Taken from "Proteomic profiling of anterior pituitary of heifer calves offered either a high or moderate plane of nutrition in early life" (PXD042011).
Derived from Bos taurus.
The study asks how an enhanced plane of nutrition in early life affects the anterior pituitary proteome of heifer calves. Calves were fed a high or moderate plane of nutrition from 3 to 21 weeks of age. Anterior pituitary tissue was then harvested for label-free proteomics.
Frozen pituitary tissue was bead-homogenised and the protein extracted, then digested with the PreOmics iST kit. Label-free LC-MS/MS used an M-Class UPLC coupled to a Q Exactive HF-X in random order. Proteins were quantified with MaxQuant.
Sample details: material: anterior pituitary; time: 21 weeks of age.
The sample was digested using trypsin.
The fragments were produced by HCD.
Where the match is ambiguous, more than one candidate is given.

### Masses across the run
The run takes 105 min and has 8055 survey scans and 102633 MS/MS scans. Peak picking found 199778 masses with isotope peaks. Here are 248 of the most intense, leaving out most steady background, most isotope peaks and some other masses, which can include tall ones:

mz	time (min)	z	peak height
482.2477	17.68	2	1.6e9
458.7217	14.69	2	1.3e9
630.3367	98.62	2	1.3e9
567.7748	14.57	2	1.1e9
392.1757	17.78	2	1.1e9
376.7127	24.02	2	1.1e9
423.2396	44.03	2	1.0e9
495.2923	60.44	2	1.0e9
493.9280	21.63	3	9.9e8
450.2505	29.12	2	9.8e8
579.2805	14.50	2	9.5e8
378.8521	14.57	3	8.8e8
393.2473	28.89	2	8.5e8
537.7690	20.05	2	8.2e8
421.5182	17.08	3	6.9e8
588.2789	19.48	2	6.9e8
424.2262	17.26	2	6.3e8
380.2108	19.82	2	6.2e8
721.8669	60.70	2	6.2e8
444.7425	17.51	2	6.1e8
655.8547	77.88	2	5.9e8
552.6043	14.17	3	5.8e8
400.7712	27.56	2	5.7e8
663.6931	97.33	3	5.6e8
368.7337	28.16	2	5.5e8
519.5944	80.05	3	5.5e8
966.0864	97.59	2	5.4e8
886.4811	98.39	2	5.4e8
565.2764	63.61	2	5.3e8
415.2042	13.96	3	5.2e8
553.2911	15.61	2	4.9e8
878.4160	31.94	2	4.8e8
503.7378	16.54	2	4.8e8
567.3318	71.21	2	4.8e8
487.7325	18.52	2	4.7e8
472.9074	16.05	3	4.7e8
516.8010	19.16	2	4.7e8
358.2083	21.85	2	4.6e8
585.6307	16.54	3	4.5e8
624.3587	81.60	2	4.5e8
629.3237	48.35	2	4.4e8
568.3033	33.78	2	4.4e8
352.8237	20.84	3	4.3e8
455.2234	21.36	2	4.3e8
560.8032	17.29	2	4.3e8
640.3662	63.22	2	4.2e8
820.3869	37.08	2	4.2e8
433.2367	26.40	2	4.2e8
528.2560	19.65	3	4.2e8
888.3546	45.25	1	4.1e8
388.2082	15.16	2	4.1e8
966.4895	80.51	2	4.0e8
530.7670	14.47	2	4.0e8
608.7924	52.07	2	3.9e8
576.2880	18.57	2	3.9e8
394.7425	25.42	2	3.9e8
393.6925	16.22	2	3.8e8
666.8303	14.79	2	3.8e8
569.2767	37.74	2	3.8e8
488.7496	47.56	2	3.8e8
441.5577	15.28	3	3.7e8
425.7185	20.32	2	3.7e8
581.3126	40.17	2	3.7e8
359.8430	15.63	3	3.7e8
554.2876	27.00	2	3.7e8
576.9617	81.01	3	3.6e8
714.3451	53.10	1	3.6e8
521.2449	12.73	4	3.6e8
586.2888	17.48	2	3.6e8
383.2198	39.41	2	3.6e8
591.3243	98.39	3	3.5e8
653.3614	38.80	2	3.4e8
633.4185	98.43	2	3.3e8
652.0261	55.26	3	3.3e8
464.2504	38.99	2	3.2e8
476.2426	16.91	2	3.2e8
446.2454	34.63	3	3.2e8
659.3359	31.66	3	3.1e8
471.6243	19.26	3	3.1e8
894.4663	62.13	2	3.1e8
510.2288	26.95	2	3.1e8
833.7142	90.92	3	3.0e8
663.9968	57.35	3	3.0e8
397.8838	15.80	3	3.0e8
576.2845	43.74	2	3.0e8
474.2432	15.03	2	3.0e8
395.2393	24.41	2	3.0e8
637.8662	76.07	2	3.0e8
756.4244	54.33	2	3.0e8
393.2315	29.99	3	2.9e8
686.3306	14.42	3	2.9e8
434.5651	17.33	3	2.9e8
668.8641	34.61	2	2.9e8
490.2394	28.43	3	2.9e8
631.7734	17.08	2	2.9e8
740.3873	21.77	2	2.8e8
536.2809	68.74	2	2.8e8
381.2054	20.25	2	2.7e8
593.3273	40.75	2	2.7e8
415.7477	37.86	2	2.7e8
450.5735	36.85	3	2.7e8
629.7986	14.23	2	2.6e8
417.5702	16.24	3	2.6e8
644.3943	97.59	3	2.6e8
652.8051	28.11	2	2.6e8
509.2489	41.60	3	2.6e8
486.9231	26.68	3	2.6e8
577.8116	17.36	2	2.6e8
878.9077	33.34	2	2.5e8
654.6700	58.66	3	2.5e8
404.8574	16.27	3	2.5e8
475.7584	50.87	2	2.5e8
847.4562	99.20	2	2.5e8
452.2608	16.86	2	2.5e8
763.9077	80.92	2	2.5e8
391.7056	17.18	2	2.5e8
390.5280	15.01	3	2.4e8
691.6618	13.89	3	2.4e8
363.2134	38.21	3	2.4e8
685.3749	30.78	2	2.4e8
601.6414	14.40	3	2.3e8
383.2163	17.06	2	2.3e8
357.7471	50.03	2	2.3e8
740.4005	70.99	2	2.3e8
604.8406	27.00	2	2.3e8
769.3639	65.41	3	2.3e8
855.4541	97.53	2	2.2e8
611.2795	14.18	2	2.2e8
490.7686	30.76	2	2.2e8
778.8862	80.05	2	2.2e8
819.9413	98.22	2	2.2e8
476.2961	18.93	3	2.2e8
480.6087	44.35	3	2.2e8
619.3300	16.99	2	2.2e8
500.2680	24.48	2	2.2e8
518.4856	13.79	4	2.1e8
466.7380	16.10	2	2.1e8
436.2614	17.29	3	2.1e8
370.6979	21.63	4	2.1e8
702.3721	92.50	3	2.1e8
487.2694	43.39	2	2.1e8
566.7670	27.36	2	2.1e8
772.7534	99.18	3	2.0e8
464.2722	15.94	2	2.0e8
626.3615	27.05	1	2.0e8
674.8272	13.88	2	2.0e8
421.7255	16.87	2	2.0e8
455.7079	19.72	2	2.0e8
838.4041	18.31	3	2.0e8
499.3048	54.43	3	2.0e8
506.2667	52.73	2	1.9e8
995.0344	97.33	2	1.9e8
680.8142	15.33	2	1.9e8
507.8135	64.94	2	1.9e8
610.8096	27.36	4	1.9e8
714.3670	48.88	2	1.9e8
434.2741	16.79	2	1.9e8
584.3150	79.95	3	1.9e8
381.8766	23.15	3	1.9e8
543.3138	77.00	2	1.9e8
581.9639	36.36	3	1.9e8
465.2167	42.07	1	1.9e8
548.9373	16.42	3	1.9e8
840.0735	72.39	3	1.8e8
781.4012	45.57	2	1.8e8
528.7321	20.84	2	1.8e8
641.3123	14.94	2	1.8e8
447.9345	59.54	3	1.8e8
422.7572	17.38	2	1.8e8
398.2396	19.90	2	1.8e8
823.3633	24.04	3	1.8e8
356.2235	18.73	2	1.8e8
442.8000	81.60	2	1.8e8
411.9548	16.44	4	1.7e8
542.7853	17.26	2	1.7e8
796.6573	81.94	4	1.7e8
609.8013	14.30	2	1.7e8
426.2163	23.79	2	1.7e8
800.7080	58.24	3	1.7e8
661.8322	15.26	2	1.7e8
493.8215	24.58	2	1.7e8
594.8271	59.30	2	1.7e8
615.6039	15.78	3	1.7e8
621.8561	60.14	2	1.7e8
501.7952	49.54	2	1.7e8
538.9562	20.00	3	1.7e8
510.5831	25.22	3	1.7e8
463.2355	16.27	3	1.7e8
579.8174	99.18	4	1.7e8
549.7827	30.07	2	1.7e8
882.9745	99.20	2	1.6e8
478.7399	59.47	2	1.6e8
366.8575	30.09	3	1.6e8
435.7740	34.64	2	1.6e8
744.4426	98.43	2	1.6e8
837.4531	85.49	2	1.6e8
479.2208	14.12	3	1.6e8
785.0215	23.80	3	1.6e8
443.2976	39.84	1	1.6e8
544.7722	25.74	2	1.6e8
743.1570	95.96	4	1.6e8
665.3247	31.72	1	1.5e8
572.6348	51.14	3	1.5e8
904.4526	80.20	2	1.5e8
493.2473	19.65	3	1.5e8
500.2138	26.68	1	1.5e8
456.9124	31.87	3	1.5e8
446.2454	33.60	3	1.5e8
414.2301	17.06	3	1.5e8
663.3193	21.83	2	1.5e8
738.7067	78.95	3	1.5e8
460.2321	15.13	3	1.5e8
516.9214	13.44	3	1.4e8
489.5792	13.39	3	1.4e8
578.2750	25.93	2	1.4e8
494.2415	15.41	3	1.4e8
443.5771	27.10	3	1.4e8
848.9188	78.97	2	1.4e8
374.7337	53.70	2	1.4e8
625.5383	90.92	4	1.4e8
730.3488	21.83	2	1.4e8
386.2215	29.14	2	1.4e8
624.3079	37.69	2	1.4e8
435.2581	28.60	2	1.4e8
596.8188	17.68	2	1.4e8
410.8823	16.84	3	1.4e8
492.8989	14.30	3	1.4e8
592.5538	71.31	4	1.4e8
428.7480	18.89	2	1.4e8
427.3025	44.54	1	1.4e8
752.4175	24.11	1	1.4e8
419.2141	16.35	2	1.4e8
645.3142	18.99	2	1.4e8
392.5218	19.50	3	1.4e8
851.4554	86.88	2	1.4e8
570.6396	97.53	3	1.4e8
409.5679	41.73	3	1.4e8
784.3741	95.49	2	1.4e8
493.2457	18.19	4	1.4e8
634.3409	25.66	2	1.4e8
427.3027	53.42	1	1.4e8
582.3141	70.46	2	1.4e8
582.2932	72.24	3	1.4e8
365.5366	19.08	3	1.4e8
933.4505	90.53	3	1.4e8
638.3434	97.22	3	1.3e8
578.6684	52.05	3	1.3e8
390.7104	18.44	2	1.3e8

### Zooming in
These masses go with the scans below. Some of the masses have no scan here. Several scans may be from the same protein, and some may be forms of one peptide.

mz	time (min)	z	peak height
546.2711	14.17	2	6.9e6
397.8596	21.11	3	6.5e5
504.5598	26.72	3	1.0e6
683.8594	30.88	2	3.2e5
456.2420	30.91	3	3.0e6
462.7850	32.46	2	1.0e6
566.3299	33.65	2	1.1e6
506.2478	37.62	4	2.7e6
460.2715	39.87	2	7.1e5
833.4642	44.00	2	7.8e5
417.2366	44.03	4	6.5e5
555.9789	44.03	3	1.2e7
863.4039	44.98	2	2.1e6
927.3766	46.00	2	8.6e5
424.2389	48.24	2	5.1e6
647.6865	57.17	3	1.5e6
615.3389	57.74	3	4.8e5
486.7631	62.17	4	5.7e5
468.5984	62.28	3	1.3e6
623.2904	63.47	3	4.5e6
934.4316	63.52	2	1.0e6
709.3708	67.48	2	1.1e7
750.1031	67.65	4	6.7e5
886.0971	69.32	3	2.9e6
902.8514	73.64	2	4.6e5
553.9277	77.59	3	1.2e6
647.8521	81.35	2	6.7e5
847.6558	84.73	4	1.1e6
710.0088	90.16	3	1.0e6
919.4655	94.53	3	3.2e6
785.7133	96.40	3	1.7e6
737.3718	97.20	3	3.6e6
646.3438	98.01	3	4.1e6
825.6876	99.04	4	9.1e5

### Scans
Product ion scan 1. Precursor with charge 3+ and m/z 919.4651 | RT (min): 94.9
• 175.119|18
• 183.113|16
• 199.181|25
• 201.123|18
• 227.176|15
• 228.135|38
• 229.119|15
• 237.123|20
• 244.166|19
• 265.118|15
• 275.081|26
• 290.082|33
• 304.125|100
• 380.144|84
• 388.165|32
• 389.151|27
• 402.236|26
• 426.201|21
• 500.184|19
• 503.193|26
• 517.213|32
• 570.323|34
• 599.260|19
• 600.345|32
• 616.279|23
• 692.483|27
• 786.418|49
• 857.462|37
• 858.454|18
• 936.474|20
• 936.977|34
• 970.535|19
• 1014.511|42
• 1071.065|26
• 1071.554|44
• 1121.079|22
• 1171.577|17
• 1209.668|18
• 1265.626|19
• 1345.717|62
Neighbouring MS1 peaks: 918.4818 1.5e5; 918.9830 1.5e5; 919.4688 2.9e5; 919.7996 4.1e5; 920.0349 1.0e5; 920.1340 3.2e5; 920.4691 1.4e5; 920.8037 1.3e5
Fragment ions:
175.119: y1
228.135: b2
388.165: b3
389.151: internal C(+57.02)EV
500.184: b4-NH3
503.193: internal NC(+57.02)EV
517.213: b4
599.260: b5-NH3
600.345: y5
616.279: b5
786.418: y6
857.462: y7
936.474: y16++
936.977: y16++ isotope
970.535: y8
1014.511: y18++
1071.065: y19++
1071.554: b10
Possible peptides:
- LNC(+57.02)EVLGVSVDSQFTHLAWINTPR (prob. 99%)
Protein: Peroxiredoxin-2 (PRDX2, Q9BGI3)

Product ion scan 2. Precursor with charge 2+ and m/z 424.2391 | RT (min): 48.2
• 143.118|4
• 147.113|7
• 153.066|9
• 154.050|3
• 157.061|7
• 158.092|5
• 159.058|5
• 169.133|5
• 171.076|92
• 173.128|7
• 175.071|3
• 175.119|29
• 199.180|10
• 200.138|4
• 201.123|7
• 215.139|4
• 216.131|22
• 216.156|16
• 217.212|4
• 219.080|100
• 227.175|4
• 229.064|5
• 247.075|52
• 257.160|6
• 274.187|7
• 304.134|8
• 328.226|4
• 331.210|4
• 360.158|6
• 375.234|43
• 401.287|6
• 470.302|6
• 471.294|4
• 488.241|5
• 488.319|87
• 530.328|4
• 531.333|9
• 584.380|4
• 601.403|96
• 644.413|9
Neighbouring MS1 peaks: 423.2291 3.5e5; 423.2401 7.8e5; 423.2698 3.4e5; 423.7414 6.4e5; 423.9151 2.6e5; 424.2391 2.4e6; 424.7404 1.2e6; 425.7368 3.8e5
Fragment ions:
158.092: y1-NH3
173.128: internal TV-CO
175.119: y1
199.180: internal LL-CO
201.123: internal TV
215.139: internal LT
219.080: a2
227.175: internal LL
229.064: b2-H2O
247.075: b2
257.160: y2-NH3
274.187: y2
328.226: internal LLT
360.158: b3
375.234: y3
471.294: y4-NH3
488.319: y4
584.380: y5-NH3
601.403: y5
Possible peptides:
- DMLLTVR (prob. 99%)
Protein: Fibulin-1 (FBLN1, A0AAA9TLZ1)

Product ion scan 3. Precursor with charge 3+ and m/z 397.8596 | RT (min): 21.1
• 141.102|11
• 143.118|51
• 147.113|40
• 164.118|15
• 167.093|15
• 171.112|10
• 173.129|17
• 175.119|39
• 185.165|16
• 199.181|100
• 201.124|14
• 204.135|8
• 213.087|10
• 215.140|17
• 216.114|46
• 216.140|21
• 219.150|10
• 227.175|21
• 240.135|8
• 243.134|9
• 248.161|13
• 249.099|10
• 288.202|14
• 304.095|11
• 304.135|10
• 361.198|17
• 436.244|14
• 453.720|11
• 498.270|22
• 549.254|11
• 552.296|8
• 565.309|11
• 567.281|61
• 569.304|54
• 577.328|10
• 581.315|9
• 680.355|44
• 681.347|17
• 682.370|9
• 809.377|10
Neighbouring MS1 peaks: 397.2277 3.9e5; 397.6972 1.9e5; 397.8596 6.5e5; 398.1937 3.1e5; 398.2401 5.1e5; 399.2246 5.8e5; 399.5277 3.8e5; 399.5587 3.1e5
Fragment ions:
143.118: a2
171.112: b2
175.119: y1
453.720: y7++
565.309: y4
809.377: y6
Possible peptides:
- AVDPEDDFKR (prob. 98%)
Protein: EBNA1 binding protein 2 (EBNA1BP2, F1MUZ0)

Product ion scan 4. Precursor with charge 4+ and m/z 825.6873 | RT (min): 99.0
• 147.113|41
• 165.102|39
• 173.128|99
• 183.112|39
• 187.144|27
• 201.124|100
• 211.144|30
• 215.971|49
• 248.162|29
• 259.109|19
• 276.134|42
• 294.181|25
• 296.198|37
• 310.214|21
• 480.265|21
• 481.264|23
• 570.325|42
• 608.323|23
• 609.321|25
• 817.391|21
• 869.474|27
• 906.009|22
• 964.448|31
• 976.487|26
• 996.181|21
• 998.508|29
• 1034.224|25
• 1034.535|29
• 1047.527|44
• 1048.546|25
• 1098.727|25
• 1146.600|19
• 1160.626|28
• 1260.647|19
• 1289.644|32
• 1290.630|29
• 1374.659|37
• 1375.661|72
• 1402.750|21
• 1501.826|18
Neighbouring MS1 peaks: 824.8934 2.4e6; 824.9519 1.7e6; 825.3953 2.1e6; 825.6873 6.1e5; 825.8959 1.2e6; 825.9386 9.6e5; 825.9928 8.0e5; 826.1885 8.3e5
Fragment ions:
147.113: y1
173.128: a2
183.112: b2-H2O
201.124: b2
211.144: internal PL
248.162: y2
296.198: b3-H2O
310.214: internal PLV
906.009: y16++
976.487: y8
996.181: y27+++
1047.527: y9
1160.626: y10
1289.644: y11
1402.750: y12
1501.826: y13
Possible peptides:
- VTLSALDTHESSFTPLVVIELAQDVKEETK (prob. 90%)
Protein: Anoctamin (ANO10, A0AAA9SX05)

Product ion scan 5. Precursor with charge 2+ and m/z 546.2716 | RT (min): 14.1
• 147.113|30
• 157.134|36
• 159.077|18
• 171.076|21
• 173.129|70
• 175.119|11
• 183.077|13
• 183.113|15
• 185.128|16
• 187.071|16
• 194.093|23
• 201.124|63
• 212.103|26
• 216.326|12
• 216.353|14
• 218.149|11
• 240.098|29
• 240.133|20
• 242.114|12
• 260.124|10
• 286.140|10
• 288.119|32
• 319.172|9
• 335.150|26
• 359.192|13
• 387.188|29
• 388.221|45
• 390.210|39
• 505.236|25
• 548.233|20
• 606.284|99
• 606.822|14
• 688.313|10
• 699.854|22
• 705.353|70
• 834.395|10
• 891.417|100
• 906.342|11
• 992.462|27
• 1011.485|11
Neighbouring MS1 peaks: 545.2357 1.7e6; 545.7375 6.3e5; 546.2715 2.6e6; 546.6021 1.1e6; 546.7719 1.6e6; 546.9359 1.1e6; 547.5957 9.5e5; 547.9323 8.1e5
Fragment ions:
159.077: internal TG
173.129: a2
175.119: y1
183.113: b2-H2O
187.071: internal GE
201.124: b2
240.133: b3-H2O
286.140: internal GEV
288.119: internal TGE
319.172: y3
359.192: a4
387.188: b4
390.210: y4
505.236: y5
606.284: y6
705.353: y7
834.395: y8
891.417: y9
992.462: y10
Possible peptides:
- VTGEVTDASGR (prob. 99%)
Protein: Oxysterol-binding protein (OSBP, E1BPW1)

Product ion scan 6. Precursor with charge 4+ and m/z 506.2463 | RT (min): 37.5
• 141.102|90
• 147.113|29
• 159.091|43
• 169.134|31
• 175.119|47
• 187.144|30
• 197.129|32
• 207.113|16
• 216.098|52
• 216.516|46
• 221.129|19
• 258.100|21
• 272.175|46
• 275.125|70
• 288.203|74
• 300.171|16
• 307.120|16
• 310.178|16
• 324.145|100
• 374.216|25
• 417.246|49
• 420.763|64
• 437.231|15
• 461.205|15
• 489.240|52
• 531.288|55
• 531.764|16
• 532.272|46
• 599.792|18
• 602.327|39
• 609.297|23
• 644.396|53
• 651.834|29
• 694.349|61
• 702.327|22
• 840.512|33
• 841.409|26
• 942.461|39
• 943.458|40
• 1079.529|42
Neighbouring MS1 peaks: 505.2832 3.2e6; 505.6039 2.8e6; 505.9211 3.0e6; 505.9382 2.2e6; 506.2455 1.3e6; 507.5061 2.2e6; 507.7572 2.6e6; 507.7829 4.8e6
Fragment ions:
175.119: y1
324.145: b3-H2O
374.216: y3
489.240: y4
602.327: y5
Possible peptides:
- GFHQLHGVDGSPGMLDQAR (prob. 60%)
Protein: Methyltransferase like 27 (METTL27, F1N1B0), if the peptide is right

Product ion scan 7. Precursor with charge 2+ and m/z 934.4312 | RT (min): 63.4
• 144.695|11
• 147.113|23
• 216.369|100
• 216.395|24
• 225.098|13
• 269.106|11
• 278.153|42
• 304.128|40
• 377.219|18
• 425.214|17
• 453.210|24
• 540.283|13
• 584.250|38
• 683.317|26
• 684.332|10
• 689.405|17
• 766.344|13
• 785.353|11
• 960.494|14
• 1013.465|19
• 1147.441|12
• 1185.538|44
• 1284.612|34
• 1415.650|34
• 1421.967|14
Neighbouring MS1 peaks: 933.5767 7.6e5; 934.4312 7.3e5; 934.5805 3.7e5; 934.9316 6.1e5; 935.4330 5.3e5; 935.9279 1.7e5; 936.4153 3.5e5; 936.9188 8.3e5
Fragment ions:
147.113: y1
225.098: internal SH
269.106: internal HM
278.153: y2
377.219: y3
425.214: a4
453.210: b4
540.283: y4
584.250: b5
683.317: b6
766.344: b7-H2O
1013.465: y8
1185.538: y10
1284.612: y11
1415.650: y12
Possible peptides:
- DLSHMVTAEESQYVMK (prob. 99%)
Protein: Serpin family I member 1 (SERPINI1, E1BCA5)

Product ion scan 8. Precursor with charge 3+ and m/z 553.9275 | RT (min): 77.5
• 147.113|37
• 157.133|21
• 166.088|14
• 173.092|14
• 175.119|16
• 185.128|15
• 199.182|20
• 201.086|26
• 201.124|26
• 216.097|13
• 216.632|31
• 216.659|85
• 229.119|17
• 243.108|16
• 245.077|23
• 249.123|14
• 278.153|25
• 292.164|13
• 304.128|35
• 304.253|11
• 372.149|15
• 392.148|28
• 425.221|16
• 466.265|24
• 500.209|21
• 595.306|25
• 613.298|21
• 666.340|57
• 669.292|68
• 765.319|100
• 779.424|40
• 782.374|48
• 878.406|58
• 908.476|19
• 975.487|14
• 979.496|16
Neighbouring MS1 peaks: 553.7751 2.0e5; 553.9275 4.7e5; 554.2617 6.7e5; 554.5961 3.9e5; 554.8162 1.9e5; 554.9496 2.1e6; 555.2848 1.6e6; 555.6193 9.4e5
Fragment ions:
147.113: y1
216.097: b2
278.153: y2
392.148: internal DEF
425.221: y3
669.292: y5
765.319: b6
782.374: y6
878.406: b7
Possible peptides:
- SQRYDDLIDEFMK (prob. 99%)
Protein: Malic enzyme (ME2, A0A3Q1MWG7)

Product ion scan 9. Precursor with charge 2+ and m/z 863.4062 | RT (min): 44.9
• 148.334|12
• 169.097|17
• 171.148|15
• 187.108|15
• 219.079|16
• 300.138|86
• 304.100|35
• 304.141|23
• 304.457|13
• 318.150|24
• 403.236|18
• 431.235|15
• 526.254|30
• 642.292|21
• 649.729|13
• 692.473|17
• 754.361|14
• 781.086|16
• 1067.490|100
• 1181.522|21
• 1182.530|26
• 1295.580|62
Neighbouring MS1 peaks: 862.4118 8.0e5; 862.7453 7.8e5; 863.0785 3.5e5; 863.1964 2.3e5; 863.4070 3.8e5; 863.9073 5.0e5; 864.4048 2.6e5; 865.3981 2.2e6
Fragment ions:
169.097: b2-H2O
187.108: b2
219.079: internal SM
300.138: b3-H2O
318.150: b3
403.236: a4
431.235: b4
526.254: y4
642.292: b6-NH3
754.361: y6
1067.490: y9
1181.522: y10
1182.530: b11-H2O
1295.580: y11
Possible peptides:
- VSMINNPSEDISYEK (prob. 99%)
Protein: UDP-glucose ceramide glucosyltransferase-like 1 (UGGT1, A0AAA9TE87)

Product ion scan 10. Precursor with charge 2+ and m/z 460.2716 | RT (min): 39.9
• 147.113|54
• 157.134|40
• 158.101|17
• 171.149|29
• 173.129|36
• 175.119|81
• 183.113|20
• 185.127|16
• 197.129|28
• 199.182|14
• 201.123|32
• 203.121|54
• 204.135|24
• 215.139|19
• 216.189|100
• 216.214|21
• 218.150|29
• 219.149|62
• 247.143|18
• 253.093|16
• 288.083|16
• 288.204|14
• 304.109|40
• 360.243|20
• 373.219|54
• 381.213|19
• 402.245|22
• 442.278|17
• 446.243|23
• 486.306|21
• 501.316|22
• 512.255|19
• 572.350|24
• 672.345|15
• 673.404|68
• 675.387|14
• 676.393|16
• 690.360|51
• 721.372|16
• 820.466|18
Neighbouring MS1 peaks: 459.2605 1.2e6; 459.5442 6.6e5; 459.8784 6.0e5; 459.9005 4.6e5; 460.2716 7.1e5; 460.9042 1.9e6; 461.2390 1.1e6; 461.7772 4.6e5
Fragment ions:
175.119: y1
219.149: a2
247.143: b2
402.245: y3
501.316: y4
572.350: y5
673.404: y6
820.466: y7
Possible peptides:
- VFTAVLNR (prob. 99%)
Protein: Mitochondrial Rho GTPase (RHOT1, A0A3Q1MEL1)

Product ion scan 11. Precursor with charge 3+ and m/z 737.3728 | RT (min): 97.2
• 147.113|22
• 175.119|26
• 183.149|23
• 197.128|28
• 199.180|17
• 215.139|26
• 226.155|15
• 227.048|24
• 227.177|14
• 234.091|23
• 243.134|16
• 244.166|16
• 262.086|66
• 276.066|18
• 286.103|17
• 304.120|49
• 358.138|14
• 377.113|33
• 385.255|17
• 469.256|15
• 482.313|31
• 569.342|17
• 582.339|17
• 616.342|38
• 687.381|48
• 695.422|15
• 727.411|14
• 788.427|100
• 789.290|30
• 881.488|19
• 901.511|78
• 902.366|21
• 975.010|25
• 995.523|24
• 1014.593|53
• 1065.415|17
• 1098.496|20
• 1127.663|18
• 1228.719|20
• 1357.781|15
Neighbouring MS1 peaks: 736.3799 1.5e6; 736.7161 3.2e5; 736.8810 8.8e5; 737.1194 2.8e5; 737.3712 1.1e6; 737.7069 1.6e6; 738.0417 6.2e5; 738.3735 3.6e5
Fragment ions:
147.113: y1
197.128: internal TL-H2O
199.180: internal LL-CO
215.139: internal TL
226.155: y2-H2O
227.177: internal LL
234.091: a2
243.134: internal LE
244.166: y2
262.086: b2
276.066: internal C(+57.02)D
377.113: b3
616.342: y5
687.381: y6
727.411: y13-NH3++
788.427: y7
901.511: y8
975.010: y17++
1014.593: y9
1065.415: b9-H2O
1228.719: y11
1357.781: y12
Possible peptides:
- TC(+57.02)DFDTLETLLLTASERPK (prob. 99%)
Protein: UDP-glucose ceramide glucosyltransferase-like 1 (UGGT1, A0AAA9TE87)

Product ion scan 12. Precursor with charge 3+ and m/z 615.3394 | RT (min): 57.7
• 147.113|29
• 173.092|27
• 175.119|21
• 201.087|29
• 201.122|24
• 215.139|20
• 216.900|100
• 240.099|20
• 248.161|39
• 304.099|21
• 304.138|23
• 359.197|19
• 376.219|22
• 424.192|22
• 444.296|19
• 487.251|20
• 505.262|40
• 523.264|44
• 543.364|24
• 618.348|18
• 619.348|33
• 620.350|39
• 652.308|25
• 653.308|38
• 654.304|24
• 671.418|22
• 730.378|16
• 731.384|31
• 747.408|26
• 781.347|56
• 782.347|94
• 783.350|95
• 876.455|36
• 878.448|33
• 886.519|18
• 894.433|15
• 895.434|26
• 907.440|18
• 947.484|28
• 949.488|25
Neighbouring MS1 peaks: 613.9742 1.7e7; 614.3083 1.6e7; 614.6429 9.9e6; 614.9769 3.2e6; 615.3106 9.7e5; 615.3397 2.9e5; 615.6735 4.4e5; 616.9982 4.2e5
Fragment ions:
175.119: y1
444.296: y4
543.364: y5
671.418: y6
731.384: b6
886.519: y8
Possible peptides:
- QFVQEVVQSQQVAVVR (prob. 90%)
Protein: Rho guanine nucleotide exchange factor 1 (ARHGEF1, A0AAA9TE39)
Apparently also in the isolation window: HSQAVEELAEQLEQTK [z=3] - y1 147.113, y2 248.161, y3 376.219, y4 505.262, b5 523.264, y5 618.348, b6 652.308, b7 781.347, b8 894.433

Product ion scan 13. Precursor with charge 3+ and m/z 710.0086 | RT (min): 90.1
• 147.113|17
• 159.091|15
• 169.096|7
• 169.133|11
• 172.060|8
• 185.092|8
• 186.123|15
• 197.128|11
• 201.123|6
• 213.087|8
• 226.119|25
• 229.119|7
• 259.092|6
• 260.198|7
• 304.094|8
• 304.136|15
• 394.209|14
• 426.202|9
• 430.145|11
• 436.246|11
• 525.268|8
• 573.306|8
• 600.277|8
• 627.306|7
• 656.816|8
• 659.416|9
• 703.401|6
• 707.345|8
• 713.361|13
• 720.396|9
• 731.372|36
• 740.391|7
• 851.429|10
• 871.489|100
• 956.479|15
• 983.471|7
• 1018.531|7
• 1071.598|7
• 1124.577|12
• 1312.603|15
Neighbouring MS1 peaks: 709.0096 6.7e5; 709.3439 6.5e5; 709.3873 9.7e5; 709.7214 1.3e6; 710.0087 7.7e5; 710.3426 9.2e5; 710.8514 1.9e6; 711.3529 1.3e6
Fragment ions:
159.091: immonium W
201.123: a2
229.119: b2
627.306: y4
656.816: y10++
707.345: y11++
740.391: y5
983.471: y7
1312.603: y10
Possible peptides:
- LDNGLAMTPTMGWLHWER (prob. 80%)
Protein: Alpha-galactosidase (GLA, E1B725), if the peptide is right

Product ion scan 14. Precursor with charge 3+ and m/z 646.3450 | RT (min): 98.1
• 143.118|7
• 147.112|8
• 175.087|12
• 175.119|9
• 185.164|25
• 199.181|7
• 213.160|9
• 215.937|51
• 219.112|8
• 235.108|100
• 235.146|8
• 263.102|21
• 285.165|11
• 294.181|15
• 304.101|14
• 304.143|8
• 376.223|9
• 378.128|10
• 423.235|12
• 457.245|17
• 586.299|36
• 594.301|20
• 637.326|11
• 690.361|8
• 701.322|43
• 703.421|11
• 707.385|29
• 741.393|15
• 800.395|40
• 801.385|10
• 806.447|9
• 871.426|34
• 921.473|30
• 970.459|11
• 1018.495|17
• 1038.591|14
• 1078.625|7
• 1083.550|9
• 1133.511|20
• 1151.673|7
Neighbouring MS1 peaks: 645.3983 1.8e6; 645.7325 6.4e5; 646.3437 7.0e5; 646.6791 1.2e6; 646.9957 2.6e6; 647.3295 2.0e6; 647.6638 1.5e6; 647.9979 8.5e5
Fragment ions:
147.112: y1
235.108: a2
263.102: b2
294.181: y2
378.128: b3
457.245: y3
741.393: y6
970.459: b9
1038.591: y9
1083.550: b10
1151.673: y10
Possible peptides:
- DFDAVTHLALINAVYFK (prob. 99%)
Protein: Serpin family I member 1 (SERPINI1, E1BCA5)
Apparently also in the isolation window: QRPPDLVDFAVDYFTR [z=3] - y1 175.119, b2 285.165, y3 423.235, y4 586.299, b5 594.301, y5 701.322, b6 707.385, y6 800.395, b7 806.447, y7 871.426, b8 921.473, y8 1018.495

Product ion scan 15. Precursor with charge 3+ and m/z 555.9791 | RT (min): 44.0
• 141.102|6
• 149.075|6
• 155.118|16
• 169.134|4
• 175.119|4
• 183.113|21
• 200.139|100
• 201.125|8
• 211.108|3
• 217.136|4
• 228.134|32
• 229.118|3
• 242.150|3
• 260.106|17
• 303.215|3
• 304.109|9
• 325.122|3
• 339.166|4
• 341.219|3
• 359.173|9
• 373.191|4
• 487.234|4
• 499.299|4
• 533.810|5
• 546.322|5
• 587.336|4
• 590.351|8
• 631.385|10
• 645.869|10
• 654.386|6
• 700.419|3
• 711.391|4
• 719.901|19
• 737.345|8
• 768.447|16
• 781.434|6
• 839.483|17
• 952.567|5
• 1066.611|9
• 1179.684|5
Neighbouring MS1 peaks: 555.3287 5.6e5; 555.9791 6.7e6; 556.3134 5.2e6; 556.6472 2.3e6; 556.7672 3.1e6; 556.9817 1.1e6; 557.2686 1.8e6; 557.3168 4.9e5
Fragment ions:
200.139: a2
211.108: b2-NH3
228.134: b2
242.150: internal QL
260.106: internal MQ
303.215: y2
341.219: internal LNL
359.173: b3
373.191: internal LMQ
487.234: b4
533.810: y9++
590.351: y10++
631.385: y5
645.869: y11-NH3++
654.386: y11++
711.391: y12-NH3++
719.901: y12++
768.447: y6
839.483: y7
952.567: y8
1066.611: y9
1179.684: y10
Possible peptides:
- NLMQLNLAHNTLRK (prob. 99%)
Protein: Prolargin (PRELP, Q9GKN8)

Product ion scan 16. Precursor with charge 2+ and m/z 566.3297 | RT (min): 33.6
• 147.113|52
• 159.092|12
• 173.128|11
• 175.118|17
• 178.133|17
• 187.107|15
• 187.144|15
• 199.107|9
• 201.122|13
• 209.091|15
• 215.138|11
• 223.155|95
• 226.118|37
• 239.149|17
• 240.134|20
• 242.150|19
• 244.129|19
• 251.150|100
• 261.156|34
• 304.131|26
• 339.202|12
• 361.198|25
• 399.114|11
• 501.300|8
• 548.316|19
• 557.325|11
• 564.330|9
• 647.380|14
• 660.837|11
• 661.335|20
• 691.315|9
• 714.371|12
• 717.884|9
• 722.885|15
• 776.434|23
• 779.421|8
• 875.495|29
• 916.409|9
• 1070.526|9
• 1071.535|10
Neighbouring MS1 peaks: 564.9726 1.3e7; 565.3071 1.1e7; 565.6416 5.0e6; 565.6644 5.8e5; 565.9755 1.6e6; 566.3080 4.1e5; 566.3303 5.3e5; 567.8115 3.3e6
Fragment ions:
175.118: y1
239.149: b2-H2O
240.134: b2-NH3
339.202: b3-NH3
548.316: y4
557.325: prec-H2O++
647.380: y5
776.434: y6
875.495: y7
Possible peptides:
- QKVEVYLPR (prob. 99%)
Protein: Serpin family I member 1 (SERPINI1, E1BCA5)

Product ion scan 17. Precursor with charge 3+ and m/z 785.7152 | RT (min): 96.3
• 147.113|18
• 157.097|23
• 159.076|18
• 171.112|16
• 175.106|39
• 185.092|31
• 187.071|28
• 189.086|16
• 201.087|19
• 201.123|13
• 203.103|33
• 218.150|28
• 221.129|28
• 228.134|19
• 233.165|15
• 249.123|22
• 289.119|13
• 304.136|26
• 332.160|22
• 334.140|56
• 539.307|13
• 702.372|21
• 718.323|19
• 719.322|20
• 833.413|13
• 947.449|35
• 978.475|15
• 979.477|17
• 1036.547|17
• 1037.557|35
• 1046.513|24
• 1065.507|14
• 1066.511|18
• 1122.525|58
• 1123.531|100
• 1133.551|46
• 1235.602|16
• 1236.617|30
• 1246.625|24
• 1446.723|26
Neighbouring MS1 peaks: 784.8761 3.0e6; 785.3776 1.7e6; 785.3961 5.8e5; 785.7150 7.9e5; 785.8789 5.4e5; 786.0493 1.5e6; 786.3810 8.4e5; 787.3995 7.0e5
Fragment ions:
175.106: a2
185.092: b2-H2O
203.103: b2
332.160: b3-H2O
539.307: y4
702.372: y5
833.413: y6
947.449: y7
1046.513: y8
1133.551: y9
1246.625: y10
1446.723: y12
Possible peptides:
- TTFTDETIAELSVNMYNHLR (prob. 90%)
Protein: Serpin family I member 1 (SERPINI1, E1BCA5)

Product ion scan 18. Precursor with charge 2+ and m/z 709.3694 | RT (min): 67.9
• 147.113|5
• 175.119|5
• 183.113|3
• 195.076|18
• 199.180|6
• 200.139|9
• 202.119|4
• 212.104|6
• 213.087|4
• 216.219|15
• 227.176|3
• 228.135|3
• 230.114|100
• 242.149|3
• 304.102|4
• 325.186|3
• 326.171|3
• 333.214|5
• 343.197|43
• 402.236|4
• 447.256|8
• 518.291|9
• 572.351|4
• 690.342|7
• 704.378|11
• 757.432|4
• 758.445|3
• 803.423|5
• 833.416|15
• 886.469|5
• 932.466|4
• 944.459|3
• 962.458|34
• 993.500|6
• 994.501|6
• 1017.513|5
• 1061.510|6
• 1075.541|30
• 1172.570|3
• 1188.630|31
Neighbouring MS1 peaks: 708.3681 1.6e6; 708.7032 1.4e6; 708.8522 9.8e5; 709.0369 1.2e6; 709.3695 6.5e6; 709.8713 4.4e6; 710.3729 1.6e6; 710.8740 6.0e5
Fragment ions:
147.113: y1
199.180: internal LI-CO
202.119: a2
212.104: b2-H2O
213.087: b2-NH3
227.176: internal LI
230.114: b2
242.149: internal QL
325.186: b3-H2O
326.171: b3-NH3
333.214: y3
343.197: b3
447.256: y4
518.291: y5
704.378: y6
833.416: y7
962.458: y8
1075.541: y9
1172.570: b10
1188.630: y10
Possible peptides:
- TQLIEEWANSVK (prob. 99%)
Protein: Serpin family I member 1 (SERPINI1, E1BCA5)
Apparently also in the isolation window: NLQEEIDALESR [z=2] - y1 175.119, b2 228.135, y6 690.342, y7 803.423, y8 932.466, y9 1061.510

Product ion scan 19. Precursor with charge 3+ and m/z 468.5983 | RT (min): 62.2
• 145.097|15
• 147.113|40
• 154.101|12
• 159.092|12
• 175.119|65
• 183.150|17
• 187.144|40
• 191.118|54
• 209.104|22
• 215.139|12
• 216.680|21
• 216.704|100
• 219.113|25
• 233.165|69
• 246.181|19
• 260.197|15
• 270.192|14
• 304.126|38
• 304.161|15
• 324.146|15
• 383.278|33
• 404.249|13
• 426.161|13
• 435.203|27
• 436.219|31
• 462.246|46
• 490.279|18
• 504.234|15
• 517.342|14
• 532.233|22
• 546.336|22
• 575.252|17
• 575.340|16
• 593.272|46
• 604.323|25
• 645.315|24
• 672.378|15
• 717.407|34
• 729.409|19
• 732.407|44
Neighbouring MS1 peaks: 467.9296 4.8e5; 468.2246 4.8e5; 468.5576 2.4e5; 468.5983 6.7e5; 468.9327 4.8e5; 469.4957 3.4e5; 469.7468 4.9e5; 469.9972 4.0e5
Fragment ions:
159.092: immonium W
175.119: y1
270.192: b2
383.278: b3
462.246: y3
546.336: b4
575.340: y4
672.378: y5
729.409: y6
732.407: b6
Possible peptides:
- RLIYEGPLTWR (prob. 99%)
Protein: Rho guanine nucleotide exchange factor 1 (ARHGEF1, A0AAA9TE39)

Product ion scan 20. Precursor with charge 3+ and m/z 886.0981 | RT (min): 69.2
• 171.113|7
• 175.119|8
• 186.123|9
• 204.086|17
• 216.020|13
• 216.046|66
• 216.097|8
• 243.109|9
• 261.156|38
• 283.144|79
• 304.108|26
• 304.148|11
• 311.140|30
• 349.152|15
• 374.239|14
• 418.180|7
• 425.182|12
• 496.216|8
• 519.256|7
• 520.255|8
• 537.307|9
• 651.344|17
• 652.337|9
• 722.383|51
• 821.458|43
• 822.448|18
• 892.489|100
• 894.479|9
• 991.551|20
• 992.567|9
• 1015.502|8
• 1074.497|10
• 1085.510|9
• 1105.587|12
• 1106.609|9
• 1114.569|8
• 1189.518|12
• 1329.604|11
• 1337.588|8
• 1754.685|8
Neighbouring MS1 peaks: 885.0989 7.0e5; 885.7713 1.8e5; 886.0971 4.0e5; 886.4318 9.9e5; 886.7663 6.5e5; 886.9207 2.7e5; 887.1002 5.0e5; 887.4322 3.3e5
Fragment ions:
171.113: internal VA
216.097: internal SQ
243.109: internal QN
261.156: y2
283.144: a2
311.140: b2
349.152: internal ANY
374.239: y3
425.182: b3
496.216: b4
537.307: y4
651.344: y5
652.337: y12-NH3++
722.383: y6
821.458: y7
892.489: y8
991.551: y9
1074.497: b9
1105.587: y10
1189.518: b10
Possible peptides:
- YFNAEVNHVDFSQNVAVANYINK (prob. 99%)
Protein: Serpin family I member 1 (SERPINI1, E1BCA5)

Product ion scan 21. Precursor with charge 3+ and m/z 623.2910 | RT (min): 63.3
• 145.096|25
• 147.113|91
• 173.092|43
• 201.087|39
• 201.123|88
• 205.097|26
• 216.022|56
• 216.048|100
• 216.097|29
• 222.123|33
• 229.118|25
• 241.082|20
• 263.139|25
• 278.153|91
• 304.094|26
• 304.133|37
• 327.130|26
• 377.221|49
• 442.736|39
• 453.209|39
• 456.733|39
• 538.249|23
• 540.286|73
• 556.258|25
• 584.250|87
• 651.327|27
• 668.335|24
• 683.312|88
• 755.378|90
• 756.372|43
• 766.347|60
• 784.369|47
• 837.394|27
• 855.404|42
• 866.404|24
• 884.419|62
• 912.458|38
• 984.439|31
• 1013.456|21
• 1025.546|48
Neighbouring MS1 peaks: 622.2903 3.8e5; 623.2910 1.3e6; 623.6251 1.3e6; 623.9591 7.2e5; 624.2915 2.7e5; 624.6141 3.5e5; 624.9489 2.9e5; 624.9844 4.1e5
The same neutral mass as scan 7, at another charge and at about the same time. The peaks in common include that scan's b4, b5, b6, y1, y2, y3, y4 and y8.
Fragment ions:
145.096: internal TA-CO
147.113: y1
173.092: internal TA
201.087: internal AE
201.123: a2
216.097: internal SQ
229.118: b2
263.139: internal YV
278.153: y2
377.221: y3
453.209: b4
540.286: y4
556.258: a5
584.250: b5
668.335: y5
683.312: b6
755.378: y6
756.372: a7
766.347: b7-H2O
784.369: b7
837.394: b8-H2O
855.404: b8
866.404: y7-H2O
884.419: y7
984.439: b9
1013.456: y8
Possible peptides:
- DLSHMVTAEESQYVMK (prob. 99%)
Protein: Serpin family I member 1 (SERPINI1, E1BCA5)

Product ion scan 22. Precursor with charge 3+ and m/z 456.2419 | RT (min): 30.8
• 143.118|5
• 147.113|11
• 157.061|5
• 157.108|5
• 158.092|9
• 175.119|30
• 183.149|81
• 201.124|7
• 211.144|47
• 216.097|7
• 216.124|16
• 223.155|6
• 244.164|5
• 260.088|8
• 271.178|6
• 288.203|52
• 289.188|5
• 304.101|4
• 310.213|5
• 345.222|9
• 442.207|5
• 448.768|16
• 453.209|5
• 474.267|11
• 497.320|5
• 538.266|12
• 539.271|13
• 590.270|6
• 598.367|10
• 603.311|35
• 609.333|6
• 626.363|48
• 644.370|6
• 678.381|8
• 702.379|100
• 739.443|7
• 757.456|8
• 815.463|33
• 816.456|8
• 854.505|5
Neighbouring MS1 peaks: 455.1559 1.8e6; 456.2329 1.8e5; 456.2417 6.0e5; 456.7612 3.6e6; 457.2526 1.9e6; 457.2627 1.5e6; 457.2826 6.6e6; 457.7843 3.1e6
Fragment ions:
147.113: y1
201.124: y2-NH3
223.155: a2
271.178: y3-H2O
289.188: y3
453.209: b4
590.270: b5
678.381: y6
Possible peptides:
- HISDHVFLEAAK (prob. 90%)
Protein: Malic enzyme (ME2, A0A3Q1MWG7)

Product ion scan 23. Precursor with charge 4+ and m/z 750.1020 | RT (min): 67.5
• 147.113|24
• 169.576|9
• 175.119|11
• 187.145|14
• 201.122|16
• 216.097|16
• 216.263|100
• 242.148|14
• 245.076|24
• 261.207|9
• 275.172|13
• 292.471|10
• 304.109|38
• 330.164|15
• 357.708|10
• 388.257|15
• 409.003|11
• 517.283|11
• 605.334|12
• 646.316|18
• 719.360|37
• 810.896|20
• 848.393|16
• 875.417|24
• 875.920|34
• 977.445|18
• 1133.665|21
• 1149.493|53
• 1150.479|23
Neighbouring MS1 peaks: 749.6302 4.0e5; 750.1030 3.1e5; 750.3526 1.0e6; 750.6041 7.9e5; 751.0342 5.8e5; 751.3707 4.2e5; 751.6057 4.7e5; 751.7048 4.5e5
Fragment ions:
147.113: y1
275.172: y2
330.164: b8+++
388.257: y3
646.316: b11++
719.360: y6
810.896: b14++
848.393: y7
875.417: b15++
875.920: b15++ isotope
977.445: y8
1149.493: y10
Possible peptides:
- RRFPGNMEGFVTLDEVGDEEDSELQK (prob. 90%)
Protein: Matrin-3 (MATR3, F1MXI4)

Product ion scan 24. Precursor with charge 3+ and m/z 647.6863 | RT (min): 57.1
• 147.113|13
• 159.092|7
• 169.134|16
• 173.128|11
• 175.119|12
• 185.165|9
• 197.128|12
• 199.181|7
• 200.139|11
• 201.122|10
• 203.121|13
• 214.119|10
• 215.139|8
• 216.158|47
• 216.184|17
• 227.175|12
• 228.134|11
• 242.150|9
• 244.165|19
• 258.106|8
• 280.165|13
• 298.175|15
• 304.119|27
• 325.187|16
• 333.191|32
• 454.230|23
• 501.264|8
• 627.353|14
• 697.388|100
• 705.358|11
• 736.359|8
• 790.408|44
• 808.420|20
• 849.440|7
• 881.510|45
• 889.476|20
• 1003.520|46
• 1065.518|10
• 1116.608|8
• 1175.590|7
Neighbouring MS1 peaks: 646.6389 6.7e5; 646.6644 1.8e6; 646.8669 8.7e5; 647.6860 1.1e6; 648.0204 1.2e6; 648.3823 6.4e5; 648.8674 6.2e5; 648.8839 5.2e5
Fragment ions:
147.113: y1
169.134: internal PV-CO
197.128: internal PV
200.139: internal NI-CO
214.119: internal VN
215.139: a2
228.134: internal NI
242.150: internal IQ
244.165: y2
258.106: internal QE
325.187: internal QPV
454.230: internal PVQE
501.264: y4
627.353: b5
697.388: y6
790.408: b6
808.420: y7-NH3
849.440: b14++
889.476: b7
1003.520: b8
1116.608: b9
Possible peptides:
- EIRDLYVNIQPVQEPK (prob. 99%)
Protein: RNA 3'-terminal phosphate cyclase (RTCA, Q2HJ88)

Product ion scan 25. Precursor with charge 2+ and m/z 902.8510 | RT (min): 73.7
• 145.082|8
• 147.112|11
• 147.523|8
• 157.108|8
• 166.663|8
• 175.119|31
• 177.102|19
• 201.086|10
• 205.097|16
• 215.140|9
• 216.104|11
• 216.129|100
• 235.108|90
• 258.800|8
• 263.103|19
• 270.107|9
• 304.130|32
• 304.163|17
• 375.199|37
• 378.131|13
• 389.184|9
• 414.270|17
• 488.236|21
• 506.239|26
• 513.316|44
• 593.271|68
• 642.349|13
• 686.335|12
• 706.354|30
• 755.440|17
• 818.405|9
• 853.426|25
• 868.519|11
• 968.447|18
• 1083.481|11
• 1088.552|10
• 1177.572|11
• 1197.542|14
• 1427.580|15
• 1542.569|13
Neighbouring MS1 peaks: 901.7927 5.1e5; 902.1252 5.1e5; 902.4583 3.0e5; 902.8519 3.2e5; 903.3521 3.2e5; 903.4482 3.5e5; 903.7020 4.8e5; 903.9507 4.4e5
Fragment ions:
157.108: y1-H2O
175.119: y1
201.086: internal AE
235.108: a2
263.103: b2
304.163: y2
375.199: y3
378.131: b3
488.236: y4-H2O
506.239: y4
593.271: y5
706.354: y6
853.426: y7
968.447: y8
1083.481: y9
1427.580: y12
Possible peptides:
- DFDDDNDDFLSMAER (prob. 99%)
Protein: Anoctamin (ANO10, A0AAA9SX05)

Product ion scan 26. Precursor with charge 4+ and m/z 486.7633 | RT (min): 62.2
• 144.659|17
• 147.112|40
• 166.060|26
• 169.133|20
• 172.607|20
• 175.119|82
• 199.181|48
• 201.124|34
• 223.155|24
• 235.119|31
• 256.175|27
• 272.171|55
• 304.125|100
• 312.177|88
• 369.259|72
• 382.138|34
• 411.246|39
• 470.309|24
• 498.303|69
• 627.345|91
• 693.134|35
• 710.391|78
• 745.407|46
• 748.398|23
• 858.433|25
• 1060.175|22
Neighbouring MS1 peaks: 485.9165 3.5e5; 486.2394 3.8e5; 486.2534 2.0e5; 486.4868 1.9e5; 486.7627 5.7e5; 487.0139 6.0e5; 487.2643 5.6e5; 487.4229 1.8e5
Fragment ions:
175.119: y1
256.175: b2
312.177: y2
369.259: b3
382.138: internal DEH
411.246: y3
470.309: a4
498.303: b4
627.345: b5
710.391: y6
Possible peptides:
- RVLEEIDEHIGELVHR (prob. 99%)
Protein: Bis(5'-adenosyl)-triphosphatase ENPP4 (ENPP4, A2VDP5)

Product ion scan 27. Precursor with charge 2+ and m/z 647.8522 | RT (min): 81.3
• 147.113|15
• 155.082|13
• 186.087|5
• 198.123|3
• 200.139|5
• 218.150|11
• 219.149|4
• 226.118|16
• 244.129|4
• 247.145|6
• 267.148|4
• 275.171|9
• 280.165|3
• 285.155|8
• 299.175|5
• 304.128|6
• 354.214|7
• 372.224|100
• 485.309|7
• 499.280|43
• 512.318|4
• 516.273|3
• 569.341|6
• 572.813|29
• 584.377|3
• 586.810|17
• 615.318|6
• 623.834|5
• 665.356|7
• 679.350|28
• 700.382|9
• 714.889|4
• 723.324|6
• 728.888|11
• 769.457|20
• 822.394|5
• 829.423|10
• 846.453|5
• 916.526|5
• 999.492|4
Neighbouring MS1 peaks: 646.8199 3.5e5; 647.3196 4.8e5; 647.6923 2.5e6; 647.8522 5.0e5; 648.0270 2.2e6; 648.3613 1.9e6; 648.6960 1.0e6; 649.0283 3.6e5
Fragment ions:
219.149: a2
247.145: b2
516.273: y9-NH3++
723.324: y6
822.394: y7
Possible peptides:
- FVILVSGFC(+57.02)PR (prob. 90%)
Protein: Esterase OVCA2 (OVCA2, Q3SZ07)

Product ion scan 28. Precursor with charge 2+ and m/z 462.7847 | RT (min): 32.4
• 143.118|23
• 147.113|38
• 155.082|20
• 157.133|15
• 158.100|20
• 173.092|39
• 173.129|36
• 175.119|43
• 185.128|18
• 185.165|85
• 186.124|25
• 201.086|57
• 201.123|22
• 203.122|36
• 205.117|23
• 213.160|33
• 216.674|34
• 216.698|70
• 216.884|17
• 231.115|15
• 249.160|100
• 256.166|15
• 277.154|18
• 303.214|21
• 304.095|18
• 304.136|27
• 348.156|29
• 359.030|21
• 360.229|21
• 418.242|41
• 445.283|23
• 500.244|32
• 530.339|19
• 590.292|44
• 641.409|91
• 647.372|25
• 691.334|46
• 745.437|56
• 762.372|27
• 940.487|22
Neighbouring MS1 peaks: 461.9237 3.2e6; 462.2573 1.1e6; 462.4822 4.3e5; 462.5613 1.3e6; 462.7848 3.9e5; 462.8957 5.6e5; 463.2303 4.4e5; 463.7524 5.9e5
Fragment ions:
147.113: y1
201.123: y2-NH3
256.166: a3
641.409: y6
Possible peptides:
- (+42.01)-AGLGLRPAK (prob. 90%)
Protein: Ras-related protein Rap-2a-like (A0AAA9S8Q5)

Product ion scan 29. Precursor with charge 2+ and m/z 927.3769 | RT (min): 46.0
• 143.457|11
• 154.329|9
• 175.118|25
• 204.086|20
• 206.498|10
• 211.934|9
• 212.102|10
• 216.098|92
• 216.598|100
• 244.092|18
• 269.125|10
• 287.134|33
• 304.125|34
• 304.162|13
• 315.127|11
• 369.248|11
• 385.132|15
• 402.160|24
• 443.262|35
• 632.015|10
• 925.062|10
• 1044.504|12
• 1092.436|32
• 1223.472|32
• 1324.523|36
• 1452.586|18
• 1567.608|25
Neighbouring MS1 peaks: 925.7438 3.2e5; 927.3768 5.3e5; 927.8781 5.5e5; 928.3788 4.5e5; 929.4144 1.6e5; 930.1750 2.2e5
Fragment ions: no ion series assigned
Possible peptides: no confident match

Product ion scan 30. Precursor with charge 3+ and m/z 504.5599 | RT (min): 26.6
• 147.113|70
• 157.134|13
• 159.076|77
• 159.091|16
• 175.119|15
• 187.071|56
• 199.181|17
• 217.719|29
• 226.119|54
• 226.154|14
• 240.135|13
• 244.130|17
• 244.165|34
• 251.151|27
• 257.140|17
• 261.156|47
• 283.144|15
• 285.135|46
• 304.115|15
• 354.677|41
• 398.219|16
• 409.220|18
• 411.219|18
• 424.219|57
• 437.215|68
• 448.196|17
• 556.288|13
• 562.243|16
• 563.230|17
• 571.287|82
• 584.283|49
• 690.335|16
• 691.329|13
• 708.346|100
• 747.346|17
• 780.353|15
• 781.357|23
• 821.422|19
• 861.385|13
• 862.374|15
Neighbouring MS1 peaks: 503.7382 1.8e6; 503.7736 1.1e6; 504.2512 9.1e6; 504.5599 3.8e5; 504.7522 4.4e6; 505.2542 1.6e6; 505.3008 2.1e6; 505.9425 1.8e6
Fragment ions:
147.113: y1
199.181: a2
354.677: y6++
563.230: y9++
690.335: y6-H2O
708.346: y6
Possible peptides:
- ILC(+57.02)EQC(+57.02)MTSNQK (prob. 75%)
Protein: GATA zinc finger domain containing 2B (GATAD2B, E1BDU9), if the peptide is right
Apparently also in the isolation window: DAIHFYNK [z=2] - b2 187.071, y2 261.156, y3 424.219, b4 437.215, y4 571.287, b5 584.283, b6 747.346, b7 861.385

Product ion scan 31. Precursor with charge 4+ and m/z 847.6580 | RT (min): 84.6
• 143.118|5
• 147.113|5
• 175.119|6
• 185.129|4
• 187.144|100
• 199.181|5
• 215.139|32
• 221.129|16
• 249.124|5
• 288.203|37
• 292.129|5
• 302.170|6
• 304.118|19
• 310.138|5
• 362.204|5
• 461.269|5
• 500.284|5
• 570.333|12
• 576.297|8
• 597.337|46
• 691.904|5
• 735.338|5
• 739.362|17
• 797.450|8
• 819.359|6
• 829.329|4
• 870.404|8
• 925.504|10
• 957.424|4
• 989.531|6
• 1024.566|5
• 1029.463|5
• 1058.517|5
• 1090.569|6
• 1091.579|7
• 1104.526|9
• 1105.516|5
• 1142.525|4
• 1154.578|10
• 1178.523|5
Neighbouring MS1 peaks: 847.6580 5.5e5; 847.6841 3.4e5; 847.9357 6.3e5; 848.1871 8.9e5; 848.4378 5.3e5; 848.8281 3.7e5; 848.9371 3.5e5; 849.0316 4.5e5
Fragment ions:
147.113: y1
221.129: a2
249.124: b2
362.204: y3
461.269: y4
576.297: y5
739.362: y6
870.404: y7
957.424: y8
1105.516: y20-NH3++
1142.525: y10
Possible peptides:
- TFPNHYSIVTGLYEESHGIVANSMYDVNTK via the M+1 peak (prob. 90%)
Protein: Bis(5'-adenosyl)-triphosphatase ENPP4 (ENPP4, A2VDP5)

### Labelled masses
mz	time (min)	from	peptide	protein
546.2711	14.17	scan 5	VTGEVTDASGR	OSBP
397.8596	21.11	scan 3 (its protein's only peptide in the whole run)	AVDPEDDFKR	EBNA1BP2 (rests on one peptide)
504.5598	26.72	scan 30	ILC(+57.02)EQC(+57.02)MTSNQK (uncertain)	GATAD2B, if the peptide is right
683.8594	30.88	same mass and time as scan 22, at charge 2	HISDHVFLEAAK	ME2
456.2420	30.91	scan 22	HISDHVFLEAAK	ME2
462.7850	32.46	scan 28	(+42.01)-AGLGLRPAK	Ras-related protein Rap-2a-like (A0AAA9S8Q5)
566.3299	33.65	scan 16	QKVEVYLPR	SERPINI1
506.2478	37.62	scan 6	GFHQLHGVDGSPGMLDQAR (uncertain)	METTL27, if the peptide is right
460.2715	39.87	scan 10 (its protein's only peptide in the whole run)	VFTAVLNR	RHOT1 (rests on one peptide)
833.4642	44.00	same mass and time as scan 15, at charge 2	NLMQLNLAHNTLRK	PRELP
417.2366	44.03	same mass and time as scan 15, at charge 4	NLMQLNLAHNTLRK	PRELP
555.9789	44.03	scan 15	NLMQLNLAHNTLRK	PRELP
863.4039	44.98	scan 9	VSMINNPSEDISYEK	UGGT1
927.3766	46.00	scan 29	no label	-
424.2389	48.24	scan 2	DMLLTVR	FBLN1
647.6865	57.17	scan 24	EIRDLYVNIQPVQEPK	RTCA
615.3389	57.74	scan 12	QFVQEVVQSQQVAVVR	ARHGEF1
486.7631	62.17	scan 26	RVLEEIDEHIGELVHR	ENPP4
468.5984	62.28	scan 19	RLIYEGPLTWR	ARHGEF1
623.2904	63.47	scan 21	DLSHMVTAEESQYVMK	SERPINI1
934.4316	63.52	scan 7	DLSHMVTAEESQYVMK	SERPINI1
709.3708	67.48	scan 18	TQLIEEWANSVK	SERPINI1
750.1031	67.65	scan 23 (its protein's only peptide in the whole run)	RRFPGNMEGFVTLDEVGDEEDSELQK	MATR3 (rests on one peptide)
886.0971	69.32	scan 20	YFNAEVNHVDFSQNVAVANYINK	SERPINI1
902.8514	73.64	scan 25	DFDDDNDDFLSMAER	ANO10
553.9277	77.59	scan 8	SQRYDDLIDEFMK	ME2
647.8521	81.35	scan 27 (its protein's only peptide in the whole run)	FVILVSGFC(+57.02)PR	OVCA2 (rests on one peptide)
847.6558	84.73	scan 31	TFPNHYSIVTGLYEESHGIVANSMYDVNTK via the M+1 peak	ENPP4
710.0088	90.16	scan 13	LDNGLAMTPTMGWLHWER (uncertain)	GLA, if the peptide is right
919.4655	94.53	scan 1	LNC(+57.02)EVLGVSVDSQFTHLAWINTPR	PRDX2
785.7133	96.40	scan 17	TTFTDETIAELSVNMYNHLR	SERPINI1
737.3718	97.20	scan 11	TC(+57.02)DFDTLETLLLTASERPK	UGGT1
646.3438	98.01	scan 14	DFDAVTHLALINAVYFK	SERPINI1
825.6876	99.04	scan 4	VTLSALDTHESSFTPLVVIELAQDVKEETK	ANO10

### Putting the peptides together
- Scans 4 and 25: 2 peptides of Anoctamin (ANO10, A0AAA9SX05). These scans cover residues 3-32 and 110-124 of its 669 residues.
- Scans 7, 14, 16, 17, 18, 20 and 21: 6 peptides of Serpin family I member 1 (SERPINI1, E1BCA5). These scans cover residues 19-38, 92-107, 131-153, 171-187, 273-284 and 286-294 of its 410 residues.
- Scans 8 and 22: 2 peptides of Malic enzyme (ME2, A0A3Q1MWG7). These scans cover residues 265-277 and 522-533 of its 621 residues.
- Scans 9 and 11: 2 peptides of UDP-glucose ceramide glucosyltransferase-like 1 (UGGT1, A0AAA9TE87). These scans cover residues 158-176 and 793-807 of its 1567 residues.
- Scans 12 and 19: 2 peptides of Rho guanine nucleotide exchange factor 1 (ARHGEF1, A0AAA9TE39). These scans cover residues 265-280 and 775-785 of its 1040 residues.
- Scans 26 and 31: 2 peptides of Bis(5'-adenosyl)-triphosphatase ENPP4 (ENPP4, A2VDP5). These scans cover residues 70-99 and 205-220 of its 453 residues.